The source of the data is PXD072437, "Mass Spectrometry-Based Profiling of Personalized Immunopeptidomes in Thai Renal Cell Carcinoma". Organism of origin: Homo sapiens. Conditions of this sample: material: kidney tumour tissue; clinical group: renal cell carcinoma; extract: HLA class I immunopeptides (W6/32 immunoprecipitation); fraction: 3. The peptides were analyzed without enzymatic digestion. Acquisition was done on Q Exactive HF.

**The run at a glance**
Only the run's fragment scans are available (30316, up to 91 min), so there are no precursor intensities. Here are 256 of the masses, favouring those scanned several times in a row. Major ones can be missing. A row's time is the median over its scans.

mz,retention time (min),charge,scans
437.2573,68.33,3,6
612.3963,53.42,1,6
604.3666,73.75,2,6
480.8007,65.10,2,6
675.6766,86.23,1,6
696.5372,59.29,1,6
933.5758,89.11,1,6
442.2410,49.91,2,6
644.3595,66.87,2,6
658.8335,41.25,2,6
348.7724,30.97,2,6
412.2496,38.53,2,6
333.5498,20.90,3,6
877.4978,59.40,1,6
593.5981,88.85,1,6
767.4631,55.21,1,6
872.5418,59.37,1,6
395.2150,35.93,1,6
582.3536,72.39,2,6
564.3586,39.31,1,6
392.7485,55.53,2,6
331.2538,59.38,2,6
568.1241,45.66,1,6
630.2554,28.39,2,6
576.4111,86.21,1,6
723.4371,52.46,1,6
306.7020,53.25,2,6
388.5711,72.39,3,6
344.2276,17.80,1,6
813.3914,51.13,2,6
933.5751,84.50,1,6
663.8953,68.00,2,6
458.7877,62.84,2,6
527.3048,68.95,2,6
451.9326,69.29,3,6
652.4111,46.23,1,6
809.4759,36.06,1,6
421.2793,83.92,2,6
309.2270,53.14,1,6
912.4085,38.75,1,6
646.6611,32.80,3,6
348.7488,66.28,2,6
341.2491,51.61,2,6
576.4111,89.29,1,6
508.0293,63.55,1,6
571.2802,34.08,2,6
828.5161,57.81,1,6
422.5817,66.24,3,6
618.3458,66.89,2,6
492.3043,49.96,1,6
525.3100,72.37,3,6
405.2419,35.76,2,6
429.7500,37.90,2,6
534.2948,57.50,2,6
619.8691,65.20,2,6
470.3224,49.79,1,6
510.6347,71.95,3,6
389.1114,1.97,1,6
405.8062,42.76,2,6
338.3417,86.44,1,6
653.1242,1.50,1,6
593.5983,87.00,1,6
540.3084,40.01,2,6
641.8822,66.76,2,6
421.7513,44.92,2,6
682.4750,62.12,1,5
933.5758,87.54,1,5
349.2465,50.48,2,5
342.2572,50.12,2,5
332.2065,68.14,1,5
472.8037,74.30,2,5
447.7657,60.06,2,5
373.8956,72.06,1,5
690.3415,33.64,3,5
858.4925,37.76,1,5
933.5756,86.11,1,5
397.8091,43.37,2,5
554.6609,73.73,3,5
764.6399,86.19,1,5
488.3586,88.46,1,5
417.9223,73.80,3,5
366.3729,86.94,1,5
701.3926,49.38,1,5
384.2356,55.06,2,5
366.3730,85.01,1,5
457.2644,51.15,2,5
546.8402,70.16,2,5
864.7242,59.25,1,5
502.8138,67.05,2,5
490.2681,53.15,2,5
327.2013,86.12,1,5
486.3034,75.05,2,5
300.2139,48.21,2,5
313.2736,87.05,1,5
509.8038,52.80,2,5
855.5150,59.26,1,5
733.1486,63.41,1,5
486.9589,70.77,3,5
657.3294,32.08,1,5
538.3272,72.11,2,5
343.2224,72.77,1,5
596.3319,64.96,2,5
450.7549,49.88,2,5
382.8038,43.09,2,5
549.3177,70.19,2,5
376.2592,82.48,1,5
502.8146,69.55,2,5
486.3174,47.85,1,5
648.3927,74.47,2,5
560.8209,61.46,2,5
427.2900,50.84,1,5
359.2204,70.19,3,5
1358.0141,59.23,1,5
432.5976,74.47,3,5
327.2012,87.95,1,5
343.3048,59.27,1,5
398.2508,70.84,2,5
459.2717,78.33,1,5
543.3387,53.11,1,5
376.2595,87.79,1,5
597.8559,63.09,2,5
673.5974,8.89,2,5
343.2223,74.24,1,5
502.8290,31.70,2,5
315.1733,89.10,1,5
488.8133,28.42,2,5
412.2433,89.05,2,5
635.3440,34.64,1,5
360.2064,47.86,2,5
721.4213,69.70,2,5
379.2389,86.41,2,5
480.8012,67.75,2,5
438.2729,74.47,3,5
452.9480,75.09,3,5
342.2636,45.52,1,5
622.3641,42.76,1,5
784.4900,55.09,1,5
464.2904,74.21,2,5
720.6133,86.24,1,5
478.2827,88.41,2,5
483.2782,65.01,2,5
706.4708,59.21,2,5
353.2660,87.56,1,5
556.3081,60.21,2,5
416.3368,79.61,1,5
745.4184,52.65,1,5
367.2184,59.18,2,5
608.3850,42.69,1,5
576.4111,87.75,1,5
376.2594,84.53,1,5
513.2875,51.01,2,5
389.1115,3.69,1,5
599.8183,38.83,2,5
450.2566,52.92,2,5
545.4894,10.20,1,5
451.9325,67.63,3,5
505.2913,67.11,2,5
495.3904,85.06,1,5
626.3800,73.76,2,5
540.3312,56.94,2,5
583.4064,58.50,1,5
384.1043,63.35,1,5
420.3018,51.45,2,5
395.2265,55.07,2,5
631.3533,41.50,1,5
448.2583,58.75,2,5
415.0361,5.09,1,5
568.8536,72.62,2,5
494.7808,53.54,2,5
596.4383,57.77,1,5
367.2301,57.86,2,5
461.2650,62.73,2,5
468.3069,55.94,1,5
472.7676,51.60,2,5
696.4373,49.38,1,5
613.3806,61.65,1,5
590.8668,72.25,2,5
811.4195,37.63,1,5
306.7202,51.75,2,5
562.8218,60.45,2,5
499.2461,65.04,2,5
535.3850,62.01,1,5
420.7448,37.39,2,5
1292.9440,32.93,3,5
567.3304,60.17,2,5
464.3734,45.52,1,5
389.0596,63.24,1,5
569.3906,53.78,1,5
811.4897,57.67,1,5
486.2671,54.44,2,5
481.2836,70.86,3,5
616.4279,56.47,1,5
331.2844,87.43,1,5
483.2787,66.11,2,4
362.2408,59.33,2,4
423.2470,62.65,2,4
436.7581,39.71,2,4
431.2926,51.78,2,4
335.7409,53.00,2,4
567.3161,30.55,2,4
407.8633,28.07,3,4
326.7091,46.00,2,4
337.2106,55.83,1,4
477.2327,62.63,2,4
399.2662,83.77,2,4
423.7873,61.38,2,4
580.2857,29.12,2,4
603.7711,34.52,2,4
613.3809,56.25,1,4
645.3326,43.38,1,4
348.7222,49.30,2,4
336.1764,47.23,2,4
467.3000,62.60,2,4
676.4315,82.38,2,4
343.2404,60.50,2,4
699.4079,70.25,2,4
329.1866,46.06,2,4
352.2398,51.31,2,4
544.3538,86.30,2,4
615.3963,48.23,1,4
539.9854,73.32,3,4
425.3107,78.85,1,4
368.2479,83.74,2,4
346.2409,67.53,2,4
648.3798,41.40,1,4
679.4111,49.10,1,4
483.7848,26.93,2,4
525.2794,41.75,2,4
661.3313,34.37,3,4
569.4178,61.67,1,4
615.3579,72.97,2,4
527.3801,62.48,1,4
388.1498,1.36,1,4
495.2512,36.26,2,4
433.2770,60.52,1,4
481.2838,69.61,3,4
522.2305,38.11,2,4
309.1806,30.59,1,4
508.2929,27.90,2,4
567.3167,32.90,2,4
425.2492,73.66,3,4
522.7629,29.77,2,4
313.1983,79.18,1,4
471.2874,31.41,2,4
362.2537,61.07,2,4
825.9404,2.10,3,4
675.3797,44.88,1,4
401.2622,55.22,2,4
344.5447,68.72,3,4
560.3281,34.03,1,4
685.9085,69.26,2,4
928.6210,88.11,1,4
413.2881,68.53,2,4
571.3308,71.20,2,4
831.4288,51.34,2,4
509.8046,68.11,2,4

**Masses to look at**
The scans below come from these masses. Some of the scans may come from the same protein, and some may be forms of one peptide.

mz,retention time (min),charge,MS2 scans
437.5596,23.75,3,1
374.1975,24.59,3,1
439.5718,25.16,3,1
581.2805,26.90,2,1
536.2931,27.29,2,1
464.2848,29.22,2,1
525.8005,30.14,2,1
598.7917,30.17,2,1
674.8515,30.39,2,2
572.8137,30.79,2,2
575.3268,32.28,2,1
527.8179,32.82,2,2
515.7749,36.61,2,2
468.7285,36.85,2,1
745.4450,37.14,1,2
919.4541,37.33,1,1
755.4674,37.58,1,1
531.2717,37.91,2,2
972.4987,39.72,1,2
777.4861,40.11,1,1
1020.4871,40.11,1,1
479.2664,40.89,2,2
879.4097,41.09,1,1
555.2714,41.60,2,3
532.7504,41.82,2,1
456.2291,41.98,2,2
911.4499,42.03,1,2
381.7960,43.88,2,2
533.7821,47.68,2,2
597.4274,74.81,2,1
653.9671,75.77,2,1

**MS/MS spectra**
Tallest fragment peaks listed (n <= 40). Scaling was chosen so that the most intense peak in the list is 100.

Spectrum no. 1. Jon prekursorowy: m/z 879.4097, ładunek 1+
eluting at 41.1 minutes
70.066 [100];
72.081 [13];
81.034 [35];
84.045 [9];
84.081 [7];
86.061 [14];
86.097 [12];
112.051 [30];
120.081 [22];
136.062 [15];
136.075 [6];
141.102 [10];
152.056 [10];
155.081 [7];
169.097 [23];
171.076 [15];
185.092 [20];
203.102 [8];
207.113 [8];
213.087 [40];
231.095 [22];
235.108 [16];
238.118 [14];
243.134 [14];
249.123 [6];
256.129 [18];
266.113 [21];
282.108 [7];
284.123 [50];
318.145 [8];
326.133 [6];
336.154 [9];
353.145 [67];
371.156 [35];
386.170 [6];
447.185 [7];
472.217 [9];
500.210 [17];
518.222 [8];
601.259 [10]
Ions assigned: Imm-P 70.066, Imm-E-H2O 84.045, Imm-L/I 86.097, Imm-F 120.081, int. PA-CO 141.102, int. PA 169.097, a2 185.092, int. TE-CO 203.102, int. SF-CO 207.113, b2 213.087, int. TE 231.095, int. SF 235.108, y2-H2O 243.134, int. FT 249.123, a3 256.129, b3 284.123, int. SFT-H2O 318.145, int. SFT 336.154, b4-H2O 353.145, b4 371.156, b5-H2O 500.210, b5 518.222, b6-H2O 601.259
Peptide: DPASFTEI (0.95)

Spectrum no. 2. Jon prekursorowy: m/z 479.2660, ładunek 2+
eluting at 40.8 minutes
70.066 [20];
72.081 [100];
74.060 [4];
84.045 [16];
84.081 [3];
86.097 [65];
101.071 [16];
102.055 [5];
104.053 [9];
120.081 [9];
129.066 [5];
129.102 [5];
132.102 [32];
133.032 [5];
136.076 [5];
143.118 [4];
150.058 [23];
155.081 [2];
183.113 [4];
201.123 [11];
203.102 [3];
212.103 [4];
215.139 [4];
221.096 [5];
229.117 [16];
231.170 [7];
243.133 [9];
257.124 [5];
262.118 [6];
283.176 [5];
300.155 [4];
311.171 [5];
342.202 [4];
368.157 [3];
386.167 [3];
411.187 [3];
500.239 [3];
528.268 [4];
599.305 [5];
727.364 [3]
Ions assigned: Imm-V 72.081, Imm-E-H2O 84.045, Imm-L/I 86.097, Imm-Q 101.071, Imm-E 102.055, int. GA 129.066, y1 132.102, a2 201.123, int. EL-CO 215.139, b2 229.117, y2 231.170, int. EL 243.133, int. GAQ 257.124, int. LEG 300.155, b3 342.202, int. EGAQ 386.167, b5 528.268, b6 599.305, b7 727.364
Peptide: VELEGAQVL (0.99)

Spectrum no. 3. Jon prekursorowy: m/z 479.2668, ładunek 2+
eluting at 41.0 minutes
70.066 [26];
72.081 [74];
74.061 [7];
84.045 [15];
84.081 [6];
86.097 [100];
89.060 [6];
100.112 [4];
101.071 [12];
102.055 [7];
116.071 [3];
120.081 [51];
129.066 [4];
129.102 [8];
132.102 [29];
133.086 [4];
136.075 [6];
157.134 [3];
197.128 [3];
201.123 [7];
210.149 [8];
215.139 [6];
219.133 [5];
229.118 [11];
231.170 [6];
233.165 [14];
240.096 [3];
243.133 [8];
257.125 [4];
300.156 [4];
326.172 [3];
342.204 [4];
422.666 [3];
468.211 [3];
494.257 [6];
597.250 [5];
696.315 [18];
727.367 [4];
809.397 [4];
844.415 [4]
The same precursor as scan 2 and at about the same time. Shared peaks include scan 2's b2, b3, b7, y1 and y2.
Ions assigned: Imm-V 72.081, Imm-E-H2O 84.045, Imm-L/I 86.097, Imm-Q 101.071, Imm-E 102.055, int. GA 129.066, y1 132.102, a2 201.123, int. EL-CO 215.139, b2 229.118, y2 231.170, int. EL 243.133, int. GAQ 257.125, int. LEG 300.156, b3 342.204, b7 727.367, b8-NH3 809.397
Peptide: VELEGAQVL (0.98)

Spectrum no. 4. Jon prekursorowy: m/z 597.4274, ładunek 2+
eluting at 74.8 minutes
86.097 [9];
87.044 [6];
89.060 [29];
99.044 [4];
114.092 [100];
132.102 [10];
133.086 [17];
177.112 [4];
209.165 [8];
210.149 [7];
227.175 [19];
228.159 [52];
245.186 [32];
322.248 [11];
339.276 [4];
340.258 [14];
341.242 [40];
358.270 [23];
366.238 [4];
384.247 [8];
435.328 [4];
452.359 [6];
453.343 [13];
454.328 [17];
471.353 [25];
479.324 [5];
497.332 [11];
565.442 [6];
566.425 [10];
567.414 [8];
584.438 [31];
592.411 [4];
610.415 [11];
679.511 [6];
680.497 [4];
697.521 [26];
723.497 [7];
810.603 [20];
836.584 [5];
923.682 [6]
Ions assigned: Imm-L/I 86.097, y1-H2O 114.092, y1 132.102, y2-H2O 227.175, y2 245.186, y3-H2O 340.258, y3 358.270, y4-H2O 453.343, y4 471.353, b4-H2O 479.324, b4 497.332, y5 584.438, b5-H2O 592.411, b5 610.415, y6 697.521, b6 723.497, b7 836.584
Peptide: ALRRLLLLLL (0.99)

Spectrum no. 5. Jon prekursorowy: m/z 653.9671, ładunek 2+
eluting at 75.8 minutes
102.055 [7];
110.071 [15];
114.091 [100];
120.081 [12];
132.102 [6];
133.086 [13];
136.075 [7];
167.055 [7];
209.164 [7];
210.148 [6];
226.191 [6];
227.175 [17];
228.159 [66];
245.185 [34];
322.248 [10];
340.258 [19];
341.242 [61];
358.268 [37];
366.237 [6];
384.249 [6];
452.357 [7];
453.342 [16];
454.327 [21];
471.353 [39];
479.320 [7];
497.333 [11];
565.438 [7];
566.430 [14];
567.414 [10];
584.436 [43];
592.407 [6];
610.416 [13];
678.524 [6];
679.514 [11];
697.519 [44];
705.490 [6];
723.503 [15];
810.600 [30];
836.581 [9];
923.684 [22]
Against scan 4, this peptide measures about 113.08 Da heavier. Shared peaks include scan 4's b6, b7, y1, y2, y3, y4, y5 and y6.
Ions assigned: y1-H2O 114.091, y1 132.102, y2-H2O 227.175, y2 245.185, y3-H2O 340.258, y3 358.268, y4-H2O 453.342, y4 471.353, b4-H2O 479.320, b4 497.333, y5 584.436, b5-H2O 592.407, b5 610.416, y6 697.519, b6-H2O 705.490, b6 723.503, y7 810.600, b7 836.581
Peptide: ALRRLLLLLLL (0.99)

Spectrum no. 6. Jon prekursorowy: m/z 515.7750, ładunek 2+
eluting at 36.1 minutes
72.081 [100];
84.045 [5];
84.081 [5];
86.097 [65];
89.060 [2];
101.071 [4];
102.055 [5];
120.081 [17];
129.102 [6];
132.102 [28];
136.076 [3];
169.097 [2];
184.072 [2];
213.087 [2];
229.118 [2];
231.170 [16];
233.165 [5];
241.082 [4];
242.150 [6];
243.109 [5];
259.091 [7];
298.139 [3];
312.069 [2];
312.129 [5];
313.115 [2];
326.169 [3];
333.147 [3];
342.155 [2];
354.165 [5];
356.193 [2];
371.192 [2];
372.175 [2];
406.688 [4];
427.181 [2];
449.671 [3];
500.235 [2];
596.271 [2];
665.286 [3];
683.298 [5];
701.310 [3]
Ions assigned: Imm-V 72.081, Imm-E-H2O 84.045, Imm-L/I 86.097, Imm-Q 101.071, a1 102.055, y1 132.102, y2 231.170, b2-H2O 241.082, int. IQ 242.150, int. QN 243.109, b2 259.091, b3-H2O 354.165, int. IQN 356.193, int. EIQ 371.192, b3 372.175, b4 500.235, b5-H2O 596.271, b6-H2O 683.298, b6 701.310
Peptide: EEIQNSVVL (0.99)

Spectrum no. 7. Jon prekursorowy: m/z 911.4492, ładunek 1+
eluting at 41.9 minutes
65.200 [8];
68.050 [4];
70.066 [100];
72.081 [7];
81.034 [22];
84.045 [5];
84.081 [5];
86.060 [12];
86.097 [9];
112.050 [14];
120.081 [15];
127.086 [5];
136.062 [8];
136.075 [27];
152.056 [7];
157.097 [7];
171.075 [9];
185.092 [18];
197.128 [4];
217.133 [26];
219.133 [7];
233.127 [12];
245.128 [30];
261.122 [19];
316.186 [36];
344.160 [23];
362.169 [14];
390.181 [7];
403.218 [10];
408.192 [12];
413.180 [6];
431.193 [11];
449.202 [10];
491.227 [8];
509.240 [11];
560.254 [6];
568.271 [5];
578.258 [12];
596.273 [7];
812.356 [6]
Ions assigned: Imm-P 70.066, Imm-L/I 86.097, Imm-F 120.081, Imm-Y 136.075, int. SP-CO 157.097, int. SP 185.092, a2 217.133, y2 219.133, int. PY-CO 233.127, b2 245.128, int. PY 261.122, y3 316.186, int. PYT-H2O 344.160, int. PYT 362.169, y4 403.218, b3 408.192, int. PYTS 449.202, b4-H2O 491.227, b4 509.240, a5 568.271, b5-H2O 578.258, b5 596.273
Peptide: FPYTSPSL (0.99)

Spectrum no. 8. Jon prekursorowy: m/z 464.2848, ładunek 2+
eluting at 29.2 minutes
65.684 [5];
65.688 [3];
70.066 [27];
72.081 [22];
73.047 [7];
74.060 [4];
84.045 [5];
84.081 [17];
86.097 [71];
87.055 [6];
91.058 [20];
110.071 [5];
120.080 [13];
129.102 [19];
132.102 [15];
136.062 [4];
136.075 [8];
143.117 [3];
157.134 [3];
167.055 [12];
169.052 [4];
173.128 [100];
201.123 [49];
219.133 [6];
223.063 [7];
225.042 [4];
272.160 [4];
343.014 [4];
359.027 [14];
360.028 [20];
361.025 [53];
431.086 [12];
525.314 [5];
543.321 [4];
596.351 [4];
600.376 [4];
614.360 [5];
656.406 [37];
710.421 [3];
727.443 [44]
Ions assigned: Imm-P 70.066, Imm-L/I 86.097, y1 132.102, a2 173.128, b2 201.123, y2 219.133, b3 272.160, b5 525.314, y6 656.406, y7-NH3 710.421, y7 727.443
Peptide: SLAPRLASI (0.99)

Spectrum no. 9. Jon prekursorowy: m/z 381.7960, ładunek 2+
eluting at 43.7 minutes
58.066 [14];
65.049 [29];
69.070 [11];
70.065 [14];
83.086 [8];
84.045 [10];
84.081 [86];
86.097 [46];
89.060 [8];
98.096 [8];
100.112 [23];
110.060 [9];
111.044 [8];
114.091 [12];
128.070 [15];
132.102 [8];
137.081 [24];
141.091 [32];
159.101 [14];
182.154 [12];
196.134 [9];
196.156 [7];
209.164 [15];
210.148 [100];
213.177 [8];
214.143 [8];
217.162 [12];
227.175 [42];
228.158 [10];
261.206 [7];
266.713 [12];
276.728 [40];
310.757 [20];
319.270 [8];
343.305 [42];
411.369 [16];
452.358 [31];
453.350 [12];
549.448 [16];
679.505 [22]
Ions assigned: no ion series assigned
Peptide: unknown

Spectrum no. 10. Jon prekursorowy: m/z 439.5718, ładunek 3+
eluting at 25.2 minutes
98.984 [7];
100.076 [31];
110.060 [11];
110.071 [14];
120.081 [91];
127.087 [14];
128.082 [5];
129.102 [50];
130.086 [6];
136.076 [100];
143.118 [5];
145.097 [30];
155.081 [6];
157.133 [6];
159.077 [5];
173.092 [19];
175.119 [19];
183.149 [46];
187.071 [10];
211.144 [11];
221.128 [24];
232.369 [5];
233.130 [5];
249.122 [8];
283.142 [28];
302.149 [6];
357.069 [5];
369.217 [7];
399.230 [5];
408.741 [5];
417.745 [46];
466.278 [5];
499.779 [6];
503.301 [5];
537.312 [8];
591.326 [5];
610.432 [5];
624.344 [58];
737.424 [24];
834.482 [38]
Ions assigned: Imm-F 120.081, Imm-Y 136.076, a2 145.097, b2-H2O 155.081, int. SA 159.077, b2 173.092, y1 175.119, int. PL-CO 183.149, int. PL 211.144, int. TF-CO 221.128, int. TF 249.122, b3-H2O 302.149, y6^2+ 369.217, y7-H2O^2+ 408.741, y7^2+ 417.745, y3 466.278, y4 537.312, y5 624.344, y6 737.424, y7 834.482
Peptide: ATFYPLSAYKR (0.99)

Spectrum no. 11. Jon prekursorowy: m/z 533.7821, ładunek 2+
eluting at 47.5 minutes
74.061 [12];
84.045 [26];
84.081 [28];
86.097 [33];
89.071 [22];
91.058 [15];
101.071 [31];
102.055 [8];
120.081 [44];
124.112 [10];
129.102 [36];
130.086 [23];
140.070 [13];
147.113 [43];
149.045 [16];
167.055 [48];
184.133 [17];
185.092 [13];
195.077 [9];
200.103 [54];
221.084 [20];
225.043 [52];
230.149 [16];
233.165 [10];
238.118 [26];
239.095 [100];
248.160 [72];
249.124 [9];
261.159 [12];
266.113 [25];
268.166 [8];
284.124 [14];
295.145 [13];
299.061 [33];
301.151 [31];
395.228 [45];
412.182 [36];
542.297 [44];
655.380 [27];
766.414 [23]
Ions assigned: Imm-T 74.061, a1 84.045, Imm-K-NH3 84.081, Imm-L/I 86.097, Imm-Q 101.071, Imm-F 120.081, y1-H2O 129.102, y1-NH3 130.086, y1 147.113, a2 185.092, b2-H2O 195.077, int. AQ 200.103, y2-H2O 230.149, int. IF-CO 233.165, y2 248.160, int. FT 249.124, int. IF 261.159, b3-H2O 266.113, b3 284.124, int. FF 295.145, int. TAQ 301.151, y3 395.228, b4 412.182, y4 542.297, y5 655.380, y6-NH3 766.414
Peptide: (pyro)-QTAQIFFTK (0.99)

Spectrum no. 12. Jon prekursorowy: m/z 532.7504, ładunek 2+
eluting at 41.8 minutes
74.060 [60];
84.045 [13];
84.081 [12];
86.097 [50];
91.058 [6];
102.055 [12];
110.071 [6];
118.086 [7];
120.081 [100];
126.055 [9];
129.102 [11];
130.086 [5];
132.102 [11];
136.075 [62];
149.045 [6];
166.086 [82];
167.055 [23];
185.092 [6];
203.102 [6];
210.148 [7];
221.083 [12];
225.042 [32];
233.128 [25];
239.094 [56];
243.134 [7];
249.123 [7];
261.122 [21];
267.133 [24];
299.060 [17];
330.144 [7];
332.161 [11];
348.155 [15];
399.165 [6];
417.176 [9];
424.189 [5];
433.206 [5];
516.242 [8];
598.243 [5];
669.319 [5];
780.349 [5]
Ions assigned: Imm-T 74.060, Imm-F 120.081, Imm-Y 136.075, y1 166.086, int. TT-H2O 185.092, int. TT 203.102, a2 233.128, y2-H2O 249.123, b2 261.122, y2 267.133, int. PYS-H2O 330.144, int. PYS 348.155, b3 424.189, b5 598.243, b7-H2O 780.349
Peptide: YPYSSVTTF (0.99)

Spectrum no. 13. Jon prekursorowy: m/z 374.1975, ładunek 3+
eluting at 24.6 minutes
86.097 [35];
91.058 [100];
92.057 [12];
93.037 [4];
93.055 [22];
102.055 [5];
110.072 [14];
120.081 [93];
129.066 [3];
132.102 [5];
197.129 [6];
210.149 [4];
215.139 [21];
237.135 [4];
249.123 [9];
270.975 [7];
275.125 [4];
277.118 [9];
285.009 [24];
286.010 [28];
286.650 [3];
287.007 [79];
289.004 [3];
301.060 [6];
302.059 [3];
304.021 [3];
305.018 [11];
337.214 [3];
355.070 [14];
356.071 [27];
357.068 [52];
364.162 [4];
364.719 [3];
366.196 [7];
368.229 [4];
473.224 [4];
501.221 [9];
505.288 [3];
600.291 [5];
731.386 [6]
Ions assigned: Imm-L/I 86.097, Imm-E 102.055, Imm-H 110.072, Imm-F 120.081, y1 132.102, a2 249.123, b2 277.118, int. PEH 364.162, y6^2+ 366.196, y3 368.229, int. PEHH 501.221, y4 505.288, int. PEHHV 600.291, y6 731.386
Peptide: FEIPEHHVI (0.99)

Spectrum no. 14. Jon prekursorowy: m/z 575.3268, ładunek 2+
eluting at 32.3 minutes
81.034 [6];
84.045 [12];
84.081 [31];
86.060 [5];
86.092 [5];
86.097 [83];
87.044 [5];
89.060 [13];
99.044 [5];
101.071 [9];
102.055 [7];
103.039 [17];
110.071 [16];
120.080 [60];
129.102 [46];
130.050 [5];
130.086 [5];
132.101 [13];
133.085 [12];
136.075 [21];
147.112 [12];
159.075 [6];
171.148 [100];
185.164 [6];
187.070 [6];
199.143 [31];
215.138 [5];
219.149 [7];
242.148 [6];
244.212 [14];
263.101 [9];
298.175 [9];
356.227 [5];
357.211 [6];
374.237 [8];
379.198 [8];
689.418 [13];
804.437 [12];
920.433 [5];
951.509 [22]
Ions assigned: Imm-Q-NH3 84.045, Imm-K-NH3 84.081, Imm-L/I 86.097, Imm-Q 101.071, Imm-F 120.080, y1-H2O 129.102, y1-NH3 130.086, y1 147.112, a2 171.148, b2 199.143, int. TL 215.138, int. LQ 242.148, int. FD 263.101, y3-H2O 356.227, y3-NH3 357.211, y3 374.237, y6 689.418, y7 804.437, y8 951.509
Peptide: VVFDTTLQVK (0.99)

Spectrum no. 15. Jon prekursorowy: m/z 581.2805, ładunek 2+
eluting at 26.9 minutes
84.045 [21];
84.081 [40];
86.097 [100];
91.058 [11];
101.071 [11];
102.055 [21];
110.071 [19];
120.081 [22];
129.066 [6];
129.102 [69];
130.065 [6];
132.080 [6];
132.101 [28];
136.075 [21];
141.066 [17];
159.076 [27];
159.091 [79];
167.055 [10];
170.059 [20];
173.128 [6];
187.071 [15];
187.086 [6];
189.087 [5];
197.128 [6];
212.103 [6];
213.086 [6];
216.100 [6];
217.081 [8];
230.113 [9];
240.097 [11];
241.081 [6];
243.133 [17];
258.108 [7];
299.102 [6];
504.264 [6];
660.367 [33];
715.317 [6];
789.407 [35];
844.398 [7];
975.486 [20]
Ions assigned: Imm-E-H2O 84.045, Imm-L/I 86.097, Imm-E 102.055, y1 132.101, a2 159.076, Imm-W 159.091, b2 187.071, int. SE-CO 189.087, int. SE 217.081, y2-H2O 243.133, y6 660.367, b6 715.317, y7 789.407, y8 975.486
Peptide: GEWEGRVSEL (0.99)

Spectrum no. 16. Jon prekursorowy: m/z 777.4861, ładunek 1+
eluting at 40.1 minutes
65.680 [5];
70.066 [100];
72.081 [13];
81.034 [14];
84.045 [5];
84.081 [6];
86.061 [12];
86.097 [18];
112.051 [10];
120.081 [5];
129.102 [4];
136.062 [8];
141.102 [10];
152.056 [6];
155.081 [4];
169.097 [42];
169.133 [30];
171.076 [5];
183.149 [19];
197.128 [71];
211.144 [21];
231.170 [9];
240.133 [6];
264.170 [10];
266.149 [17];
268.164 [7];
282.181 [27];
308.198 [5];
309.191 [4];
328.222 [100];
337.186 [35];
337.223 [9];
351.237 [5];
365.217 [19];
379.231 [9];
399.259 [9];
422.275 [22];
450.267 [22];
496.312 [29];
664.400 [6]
Ions assigned: Imm-P 70.066, Imm-V 72.081, Imm-L/I 86.097, int. PA-CO 141.102, int. PA 169.097, int. PV-CO 169.133, a2 183.149, int. PV 197.128, b2 211.144, y2 231.170, int. APA 240.133, int. PAP 266.149, int. APV 268.164, b3 282.181, y3 328.222, int. PAPA 337.186, a4 351.237, int. PAPV 365.217, b4 379.231, y4 399.259, a5 422.275, b5 450.267, y5 496.312, y7 664.400
Peptide: LPAPAPVI (0.99)

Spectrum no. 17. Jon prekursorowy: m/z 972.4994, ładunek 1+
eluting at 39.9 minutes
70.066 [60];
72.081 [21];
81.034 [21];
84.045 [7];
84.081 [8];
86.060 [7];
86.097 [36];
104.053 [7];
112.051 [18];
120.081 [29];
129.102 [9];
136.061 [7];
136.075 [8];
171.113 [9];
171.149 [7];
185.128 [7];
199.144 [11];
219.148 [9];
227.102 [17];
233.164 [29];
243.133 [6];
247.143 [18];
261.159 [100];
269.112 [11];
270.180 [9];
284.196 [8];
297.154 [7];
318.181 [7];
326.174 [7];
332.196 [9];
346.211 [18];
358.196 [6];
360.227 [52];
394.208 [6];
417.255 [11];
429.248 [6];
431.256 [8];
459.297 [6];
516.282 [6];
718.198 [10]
Ions assigned: Imm-V 72.081, Imm-L/I 86.097, Imm-F 120.081, Imm-Y 136.075, int. VA 171.113, int. VV-CO 171.149, int. VV 199.144, int. FV-CO 219.148, a2 233.164, int. FV 247.143, b2 261.159, y2 269.112, int. VVA 270.180, int. FVV 346.211, b3 360.227, b4 459.297
Peptide: IFVVASSSY (0.95)

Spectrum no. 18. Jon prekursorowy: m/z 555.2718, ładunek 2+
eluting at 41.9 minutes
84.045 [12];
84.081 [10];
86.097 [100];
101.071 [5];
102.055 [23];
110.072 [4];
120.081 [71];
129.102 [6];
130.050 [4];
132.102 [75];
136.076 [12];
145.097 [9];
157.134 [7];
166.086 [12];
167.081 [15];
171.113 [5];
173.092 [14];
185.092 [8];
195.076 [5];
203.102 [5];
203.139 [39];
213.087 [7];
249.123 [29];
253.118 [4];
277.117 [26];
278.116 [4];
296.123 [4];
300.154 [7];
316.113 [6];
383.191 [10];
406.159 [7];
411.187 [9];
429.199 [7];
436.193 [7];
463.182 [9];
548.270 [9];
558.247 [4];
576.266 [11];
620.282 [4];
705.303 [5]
Ions assigned: Imm-E-H2O 84.045, Imm-L/I 86.097, Imm-E 102.055, Imm-F 120.081, y1 132.102, int. TA-CO 145.097, int. GL 171.113, int. TA 173.092, int. TT-H2O 185.092, int. TT 203.102, y2 203.139, a2 249.123, b2 277.117, int. EGL 300.154, int. EEG 316.113, b3 406.159, int. EEGL 429.199, b4 463.182, a5 548.270, b5 576.266, b6 705.303
Peptide: FEEGLETTAL (0.99)

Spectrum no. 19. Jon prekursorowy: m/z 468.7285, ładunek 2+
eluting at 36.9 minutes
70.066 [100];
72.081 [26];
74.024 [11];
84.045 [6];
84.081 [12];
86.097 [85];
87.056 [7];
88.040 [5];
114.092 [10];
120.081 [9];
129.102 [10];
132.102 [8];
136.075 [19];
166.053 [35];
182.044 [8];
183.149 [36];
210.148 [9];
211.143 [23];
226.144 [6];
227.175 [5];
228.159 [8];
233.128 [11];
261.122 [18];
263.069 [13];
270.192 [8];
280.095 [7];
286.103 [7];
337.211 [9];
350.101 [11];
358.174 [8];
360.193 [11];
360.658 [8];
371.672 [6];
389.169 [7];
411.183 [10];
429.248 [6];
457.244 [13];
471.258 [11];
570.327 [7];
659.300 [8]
Ions assigned: Imm-P 70.066, Imm-V 72.081, Imm-L/I 86.097, Imm-N 87.056, Imm-Y 136.075, y1 166.053, a2 183.149, b2 211.143, int. PY-CO 233.128, int. PY 261.122, y2-NH3 263.069, y2 280.095, y3-NH3 350.101, int. PPY 358.174, int. PYV 360.193, int. PPYV 457.244, b4 471.258, b5 570.327
Peptide: LPPYVSNM(ox) (0.99)

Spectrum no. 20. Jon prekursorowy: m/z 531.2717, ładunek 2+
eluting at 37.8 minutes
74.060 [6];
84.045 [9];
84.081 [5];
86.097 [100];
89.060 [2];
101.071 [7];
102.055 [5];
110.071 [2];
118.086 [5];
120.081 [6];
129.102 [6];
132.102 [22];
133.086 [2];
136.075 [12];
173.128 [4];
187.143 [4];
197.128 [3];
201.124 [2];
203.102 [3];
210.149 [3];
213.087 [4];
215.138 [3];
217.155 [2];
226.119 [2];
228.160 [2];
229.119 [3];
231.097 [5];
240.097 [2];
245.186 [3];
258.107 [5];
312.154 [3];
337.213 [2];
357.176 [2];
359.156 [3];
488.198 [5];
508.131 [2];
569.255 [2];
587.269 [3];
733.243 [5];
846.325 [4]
Ions assigned: a1 74.060, Imm-E-H2O 84.045, Imm-L/I 86.097, Imm-Q 101.071, Imm-E 102.055, y1 132.102, int. TI-CO 187.143, int. TI-H2O 197.128, int. EV-CO 201.124, a2 203.102, b2-H2O 213.087, int. TI 215.138, int. EV 229.119, b2 231.097, int. EQ-H2O 240.097, y2 245.186, int. EQ 258.107, int. QEV 357.176, b3 359.156, b4 488.198, b5-H2O 569.255, b5 587.269
Peptide: TEQEVETIL (0.98)

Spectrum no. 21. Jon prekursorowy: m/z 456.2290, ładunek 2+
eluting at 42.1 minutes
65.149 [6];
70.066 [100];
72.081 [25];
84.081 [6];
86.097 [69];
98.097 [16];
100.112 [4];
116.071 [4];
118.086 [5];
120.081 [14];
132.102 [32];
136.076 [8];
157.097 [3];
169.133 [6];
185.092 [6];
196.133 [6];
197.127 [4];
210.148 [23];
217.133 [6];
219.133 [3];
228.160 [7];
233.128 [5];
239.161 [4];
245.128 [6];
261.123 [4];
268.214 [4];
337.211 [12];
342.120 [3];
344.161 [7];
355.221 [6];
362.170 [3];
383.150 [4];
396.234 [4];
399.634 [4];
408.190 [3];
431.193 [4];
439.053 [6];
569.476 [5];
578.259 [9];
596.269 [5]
The same neutral mass as scan 7, at another charge and at about the same time. Recurring here: that scan's b2, b3, b5 and y2.
Ions assigned: Imm-P 70.066, Imm-L/I 86.097, Imm-F 120.081, y1 132.102, Imm-Y 136.076, int. SP-CO 157.097, int. SP 185.092, a2 217.133, y2 219.133, int. PY-CO 233.128, b2 245.128, int. PY 261.123, int. PYT-H2O 344.161, int. PYT 362.170, b3 408.190, b5-H2O 578.259, b5 596.269
Peptide: FPYTSPSL (0.95)

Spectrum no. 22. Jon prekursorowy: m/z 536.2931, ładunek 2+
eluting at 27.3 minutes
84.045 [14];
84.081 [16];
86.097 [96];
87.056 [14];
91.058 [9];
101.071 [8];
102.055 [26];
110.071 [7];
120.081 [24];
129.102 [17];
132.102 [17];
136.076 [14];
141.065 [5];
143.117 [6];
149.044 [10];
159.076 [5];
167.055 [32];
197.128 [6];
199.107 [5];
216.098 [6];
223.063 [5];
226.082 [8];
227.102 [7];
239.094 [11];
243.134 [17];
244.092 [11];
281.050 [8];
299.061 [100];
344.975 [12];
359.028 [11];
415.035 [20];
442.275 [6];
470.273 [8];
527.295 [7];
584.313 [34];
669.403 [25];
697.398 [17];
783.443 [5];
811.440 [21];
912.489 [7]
Ions assigned: Imm-E-H2O 84.045, Imm-L/I 86.097, Imm-N 87.056, Imm-E 102.055, y1 132.102, y2-H2O 243.134, a4 442.275, b4 470.273, b5 527.295, b6 584.313, a7 669.403, b7 697.398, a8 783.443, b8 811.440
Peptide: REALGGINEL (0.99)

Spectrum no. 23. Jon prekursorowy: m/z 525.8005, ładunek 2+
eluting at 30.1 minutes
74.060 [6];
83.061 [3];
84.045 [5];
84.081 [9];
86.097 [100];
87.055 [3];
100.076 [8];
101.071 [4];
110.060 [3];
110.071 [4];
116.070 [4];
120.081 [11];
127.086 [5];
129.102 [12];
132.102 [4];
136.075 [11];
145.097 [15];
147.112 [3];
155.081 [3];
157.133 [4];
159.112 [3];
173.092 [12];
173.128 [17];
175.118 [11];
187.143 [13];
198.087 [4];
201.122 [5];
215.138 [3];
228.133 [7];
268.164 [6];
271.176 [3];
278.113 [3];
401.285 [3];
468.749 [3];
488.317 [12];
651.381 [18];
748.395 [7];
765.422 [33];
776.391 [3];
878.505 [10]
Ions assigned: Imm-T 74.060, Imm-L/I 86.097, Imm-N 87.055, Imm-Y 136.075, a2 145.097, b2-H2O 155.081, b2 173.092, int. SL-CO 173.128, y1 175.118, int. TI-CO 187.143, int. SL 201.122, int. TI 215.138, int. IN 228.133, b3-H2O 268.164, y2-NH3 271.176, int. NY 278.113, y3 401.285, y4 488.317, y5 651.381, y6-NH3 748.395, y6 765.422, y7 878.505
Peptide: ATINYSLLR (0.99)

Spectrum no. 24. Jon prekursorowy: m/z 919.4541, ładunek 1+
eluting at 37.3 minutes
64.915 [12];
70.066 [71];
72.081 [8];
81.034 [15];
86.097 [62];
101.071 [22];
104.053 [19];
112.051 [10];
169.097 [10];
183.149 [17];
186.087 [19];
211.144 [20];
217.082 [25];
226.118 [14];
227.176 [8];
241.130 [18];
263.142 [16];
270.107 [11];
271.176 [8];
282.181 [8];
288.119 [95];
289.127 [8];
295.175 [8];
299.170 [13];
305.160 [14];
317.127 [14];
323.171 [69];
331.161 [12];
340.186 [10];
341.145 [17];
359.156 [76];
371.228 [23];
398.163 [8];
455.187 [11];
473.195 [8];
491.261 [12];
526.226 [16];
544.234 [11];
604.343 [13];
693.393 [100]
Ions assigned: Imm-L/I 86.097, Imm-M 104.053, int. GGA 186.087, b2 217.082, y2 263.142, b3 288.119, int. AIGG 299.170, int. GGAM 317.127, a4 331.161, b4 359.156
Peptide: SEAAIGGAML (0.90)

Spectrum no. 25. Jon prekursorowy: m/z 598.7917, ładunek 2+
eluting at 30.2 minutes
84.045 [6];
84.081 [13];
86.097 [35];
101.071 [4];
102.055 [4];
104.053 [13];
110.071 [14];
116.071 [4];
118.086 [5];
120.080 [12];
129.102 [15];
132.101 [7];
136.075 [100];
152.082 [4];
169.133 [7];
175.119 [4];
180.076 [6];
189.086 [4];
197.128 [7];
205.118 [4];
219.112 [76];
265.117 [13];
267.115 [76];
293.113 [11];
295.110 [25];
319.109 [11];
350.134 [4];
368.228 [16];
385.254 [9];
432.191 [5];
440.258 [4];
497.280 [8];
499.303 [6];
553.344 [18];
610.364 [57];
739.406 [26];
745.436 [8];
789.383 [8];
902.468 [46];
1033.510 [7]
Ions assigned: Imm-E-H2O 84.045, Imm-L/I 86.097, Imm-E 102.055, Imm-M 104.053, y1 132.101, Imm-Y 136.075, int. YE-CO 265.117, a2 267.115, int. YE 293.113, b2 295.110, int. YEG 350.134, y3-NH3 368.228, y3 385.254, y5 553.344, y6 610.364, y7 739.406, y8 902.468, y9 1033.510
Peptide: YMYEGPAPRI (0.99)

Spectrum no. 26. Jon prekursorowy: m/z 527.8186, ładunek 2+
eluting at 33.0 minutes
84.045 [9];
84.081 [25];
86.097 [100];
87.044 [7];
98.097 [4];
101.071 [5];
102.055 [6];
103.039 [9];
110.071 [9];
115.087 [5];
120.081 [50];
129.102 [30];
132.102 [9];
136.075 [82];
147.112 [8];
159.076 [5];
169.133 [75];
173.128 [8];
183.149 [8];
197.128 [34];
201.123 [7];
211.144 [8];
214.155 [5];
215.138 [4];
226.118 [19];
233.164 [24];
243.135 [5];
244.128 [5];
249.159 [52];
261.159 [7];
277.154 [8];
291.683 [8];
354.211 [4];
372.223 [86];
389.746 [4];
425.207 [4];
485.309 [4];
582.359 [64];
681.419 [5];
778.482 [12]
Ions assigned: Imm-Q-NH3 84.045, Imm-K-NH3 84.081, Imm-L/I 86.097, Imm-Q 101.071, y1-H2O 129.102, Imm-Y 136.075, y1 147.112, int. PV-CO 169.133, int. LP-CO 183.149, int. PV 197.128, int. LP 211.144, int. PQ 226.118, a2 249.159, b2 277.154, y5^2+ 291.683, y3-H2O 354.211, y3 372.223, y7^2+ 389.746, y4 485.309, y5 582.359, y7 778.482
Peptide: YLPVPLPQK (0.99)

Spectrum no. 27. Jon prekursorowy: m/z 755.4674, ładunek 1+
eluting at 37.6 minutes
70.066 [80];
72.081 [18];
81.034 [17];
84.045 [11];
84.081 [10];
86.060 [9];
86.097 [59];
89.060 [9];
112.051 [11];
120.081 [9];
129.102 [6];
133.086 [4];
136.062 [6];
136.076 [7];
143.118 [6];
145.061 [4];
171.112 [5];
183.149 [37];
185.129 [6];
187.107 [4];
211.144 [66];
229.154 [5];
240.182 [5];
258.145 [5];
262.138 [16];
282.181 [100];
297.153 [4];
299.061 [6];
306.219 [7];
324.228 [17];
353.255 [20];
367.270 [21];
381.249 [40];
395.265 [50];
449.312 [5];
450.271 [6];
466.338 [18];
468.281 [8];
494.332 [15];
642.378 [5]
Ions assigned: Imm-P 70.066, Imm-V 72.081, Imm-L/I 86.097, int. AV-CO 143.118, y2-H2O 145.061, int. AV 171.112, a2 183.149, int. LA 185.129, b2 211.144, y3 262.138, int. PLA 282.181, b3 324.228, a4 367.270, int. PLAV 381.249, b4 395.265, a5 466.338, b5 494.332, y7 642.378
Peptide: LPLAVVGS (0.75); IPIAVSGV (0.10); LPLAVKD (0.05)
More than one peptide fits the precursor and some of the fragments.

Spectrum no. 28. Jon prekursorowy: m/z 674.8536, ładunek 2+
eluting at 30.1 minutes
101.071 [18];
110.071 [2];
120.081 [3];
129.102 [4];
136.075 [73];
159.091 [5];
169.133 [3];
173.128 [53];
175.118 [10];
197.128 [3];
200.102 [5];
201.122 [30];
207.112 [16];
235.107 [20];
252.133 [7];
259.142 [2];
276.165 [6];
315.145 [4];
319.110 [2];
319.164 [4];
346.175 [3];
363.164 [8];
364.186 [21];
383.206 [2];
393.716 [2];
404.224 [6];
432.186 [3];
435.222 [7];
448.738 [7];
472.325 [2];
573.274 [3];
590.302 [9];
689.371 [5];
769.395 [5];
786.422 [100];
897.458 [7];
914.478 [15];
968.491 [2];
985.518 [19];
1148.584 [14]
Ions assigned: Imm-Q 101.071, Imm-Y 136.075, Imm-W 159.091, int. PV-CO 169.133, a2 173.128, y1 175.118, int. PV 197.128, int. AQ 200.102, b2 201.122, int. YA-CO 207.112, int. YA 235.107, y2-NH3 259.142, y2 276.165, int. WQ 315.145, b3-H2O 346.175, int. YAQ 363.164, b3 364.186, int. PVW 383.206, y6^2+ 393.716, y3 404.224, b4 435.222, y7-H2O^2+ 448.738, y4-NH3 573.274, y4 590.302, y5 689.371, y6-NH3 769.395, y6 786.422, y7-NH3 897.458, y7 914.478, y8-NH3 968.491, y8 985.518, y9 1148.584
Peptide: SIYAQPVWQTR (0.99)

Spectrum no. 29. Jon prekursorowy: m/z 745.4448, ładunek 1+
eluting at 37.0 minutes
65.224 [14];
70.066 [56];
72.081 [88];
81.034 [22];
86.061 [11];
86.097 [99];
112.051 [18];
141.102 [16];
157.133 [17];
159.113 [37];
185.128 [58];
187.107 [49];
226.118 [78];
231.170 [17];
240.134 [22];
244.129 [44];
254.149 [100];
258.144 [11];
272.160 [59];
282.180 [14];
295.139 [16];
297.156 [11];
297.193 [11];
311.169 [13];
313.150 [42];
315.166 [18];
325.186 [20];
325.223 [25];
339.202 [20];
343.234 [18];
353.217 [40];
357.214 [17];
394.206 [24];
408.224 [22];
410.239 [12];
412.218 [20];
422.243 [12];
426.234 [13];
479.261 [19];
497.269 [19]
Ions assigned: Imm-V 72.081, Imm-L/I 86.097, a2 157.133, b2 185.128, int. SVG-H2O 226.118, y2 231.170, int. ASV-H2O 240.134, int. SVG 244.129, int. ASV 258.144, b3 272.160, int. ASVG 315.166, b4-H2O 353.217, y4-H2O 357.214, b5-H2O 410.239, b6-H2O 497.269
Peptide: LASVGSVL (0.90)

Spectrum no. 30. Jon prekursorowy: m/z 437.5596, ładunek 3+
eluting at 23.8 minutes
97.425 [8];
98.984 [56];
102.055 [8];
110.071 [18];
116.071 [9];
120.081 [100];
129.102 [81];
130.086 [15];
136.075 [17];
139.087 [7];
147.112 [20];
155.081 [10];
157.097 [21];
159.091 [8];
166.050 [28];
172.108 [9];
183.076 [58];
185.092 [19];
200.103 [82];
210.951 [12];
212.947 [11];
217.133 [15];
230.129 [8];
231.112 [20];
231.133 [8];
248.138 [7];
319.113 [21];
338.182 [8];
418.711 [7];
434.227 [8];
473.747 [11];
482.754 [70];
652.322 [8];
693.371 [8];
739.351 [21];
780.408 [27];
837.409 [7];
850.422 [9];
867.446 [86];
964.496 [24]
Ions assigned: Imm-F 120.081, y1-H2O 129.102, y1-NH3 130.086, y1 147.112, int. PS-CO 157.097, Imm-W 159.091, a2 172.108, b2-NH3 183.076, int. PS 185.092, b2 200.103, y7^2+ 434.227, y8-H2O^2+ 473.747, y8^2+ 482.754, y6 780.408, y7-NH3 850.422, y7 867.446, y8 964.496
Peptide: AQFPSSGRFWK (0.99)

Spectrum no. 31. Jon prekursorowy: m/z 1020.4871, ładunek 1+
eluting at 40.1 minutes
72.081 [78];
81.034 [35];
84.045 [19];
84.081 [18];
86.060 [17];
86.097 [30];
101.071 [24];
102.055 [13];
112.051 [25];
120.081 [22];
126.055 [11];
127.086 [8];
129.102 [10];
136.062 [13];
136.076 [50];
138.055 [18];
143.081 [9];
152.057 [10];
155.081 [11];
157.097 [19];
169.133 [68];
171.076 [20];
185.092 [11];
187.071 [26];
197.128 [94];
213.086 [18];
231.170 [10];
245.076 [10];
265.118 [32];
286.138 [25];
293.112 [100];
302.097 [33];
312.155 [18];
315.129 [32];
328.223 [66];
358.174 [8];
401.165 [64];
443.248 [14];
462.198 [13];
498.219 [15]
Ions assigned: Imm-V 72.081, Imm-E-H2O 84.045, Imm-L/I 86.097, Imm-E 102.055, Imm-Y 136.076, y2 231.170, a2 265.118, int. EVG 286.138, b2 293.112, int. GED 302.097, int. DPV 312.155, y3 328.223, int. VGED 401.165, y4 443.248
Peptide: YEVGEDPVL (0.98)

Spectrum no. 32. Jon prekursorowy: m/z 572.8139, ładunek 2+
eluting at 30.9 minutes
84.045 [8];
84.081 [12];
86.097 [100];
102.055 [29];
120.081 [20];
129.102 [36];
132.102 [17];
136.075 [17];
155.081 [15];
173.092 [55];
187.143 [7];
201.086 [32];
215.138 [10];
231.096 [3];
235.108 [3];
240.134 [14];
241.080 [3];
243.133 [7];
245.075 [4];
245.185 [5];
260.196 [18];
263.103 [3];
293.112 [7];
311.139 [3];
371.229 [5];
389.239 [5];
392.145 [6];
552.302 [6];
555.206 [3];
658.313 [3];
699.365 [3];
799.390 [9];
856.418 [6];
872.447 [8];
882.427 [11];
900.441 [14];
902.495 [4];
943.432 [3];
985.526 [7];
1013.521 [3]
Ions assigned: Imm-E-H2O 84.045, Imm-L/I 86.097, Imm-E 102.055, y1 132.102, a2 215.138, b2 243.133, y2 245.185, b7 799.390, a8 872.447, b8-H2O 882.427, b8 900.441, y8 902.495, a9 985.526, b9 1013.521
Peptide: IEVRDGETLL (0.90)

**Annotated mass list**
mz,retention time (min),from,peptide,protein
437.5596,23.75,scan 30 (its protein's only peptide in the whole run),AQFPSSGRFWK,CSTF3 (rests on one peptide)
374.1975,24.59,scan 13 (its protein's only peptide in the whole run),FEIPEHHVI,PAK1IP1 (rests on one peptide)
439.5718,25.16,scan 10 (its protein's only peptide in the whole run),ATFYPLSAYKR,UHMK1 (rests on one peptide)
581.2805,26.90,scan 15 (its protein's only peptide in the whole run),GEWEGRVSEL,BICDL1 (rests on one peptide)
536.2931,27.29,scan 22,REALGGINEL,RNF213
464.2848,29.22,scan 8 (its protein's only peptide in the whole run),SLAPRLASI,COASY (rests on one peptide)
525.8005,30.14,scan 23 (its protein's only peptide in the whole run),ATINYSLLR,CEP192 (rests on one peptide)
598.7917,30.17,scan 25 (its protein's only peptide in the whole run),YMYEGPAPRI,ENPP3 (rests on one peptide)
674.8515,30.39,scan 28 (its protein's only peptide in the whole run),SIYAQPVWQTR,KLHL32 (rests on one peptide)
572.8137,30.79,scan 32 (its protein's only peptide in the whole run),IEVRDGETLL,CUBN (rests on one peptide)
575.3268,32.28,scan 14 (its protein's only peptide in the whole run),VVFDTTLQVK,PRKAG2 (rests on one peptide)
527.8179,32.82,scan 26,YLPVPLPQK,USP19
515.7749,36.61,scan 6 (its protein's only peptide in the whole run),EEIQNSVVL,ZFYVE16 (rests on one peptide)
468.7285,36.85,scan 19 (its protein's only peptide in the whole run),LPPYVSNM(ox),WDR91 (rests on one peptide)
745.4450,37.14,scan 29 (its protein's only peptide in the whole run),LASVGSVL,IFI27L2 (rests on one peptide)
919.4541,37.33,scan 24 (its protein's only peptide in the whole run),SEAAIGGAML,HDAC6 (rests on one peptide)
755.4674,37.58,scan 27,LPLAVVGS (uncertain),-
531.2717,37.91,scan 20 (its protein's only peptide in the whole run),TEQEVETIL,CUL3 (rests on one peptide)
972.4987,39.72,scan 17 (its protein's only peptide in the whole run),IFVVASSSY,GNAS (rests on one peptide)
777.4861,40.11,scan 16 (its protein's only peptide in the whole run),LPAPAPVI,KMT5B (rests on one peptide)
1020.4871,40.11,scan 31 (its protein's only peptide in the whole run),YEVGEDPVL,MAN2B2 (rests on one peptide)
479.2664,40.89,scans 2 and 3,VELEGAQVL,PDE4DIP
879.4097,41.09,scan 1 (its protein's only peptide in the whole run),DPASFTEI,USP37 (rests on one peptide)
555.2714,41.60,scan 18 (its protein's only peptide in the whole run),FEEGLETTAL,RPN2 (rests on one peptide)
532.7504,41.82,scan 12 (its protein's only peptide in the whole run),YPYSSVTTF,PLEKHH1 (rests on one peptide)
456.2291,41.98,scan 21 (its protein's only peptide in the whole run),FPYTSPSL,FANCC (rests on one peptide)
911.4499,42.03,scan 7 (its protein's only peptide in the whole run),FPYTSPSL,FANCC (rests on one peptide)
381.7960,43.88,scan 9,unlabelled,-
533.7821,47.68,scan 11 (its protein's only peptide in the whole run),(pyro)-QTAQIFFTK,SPRYD3 (rests on one peptide)
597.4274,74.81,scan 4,ALRRLLLLLL,SHISA6
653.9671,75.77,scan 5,ALRRLLLLLLL,SHISA6

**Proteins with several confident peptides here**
- Scans 4 and 5: 2 peptides of Protein shisa-6 (SHISA6, Q6ZSJ9). These scans cover residues 2-12 of its 500 residues.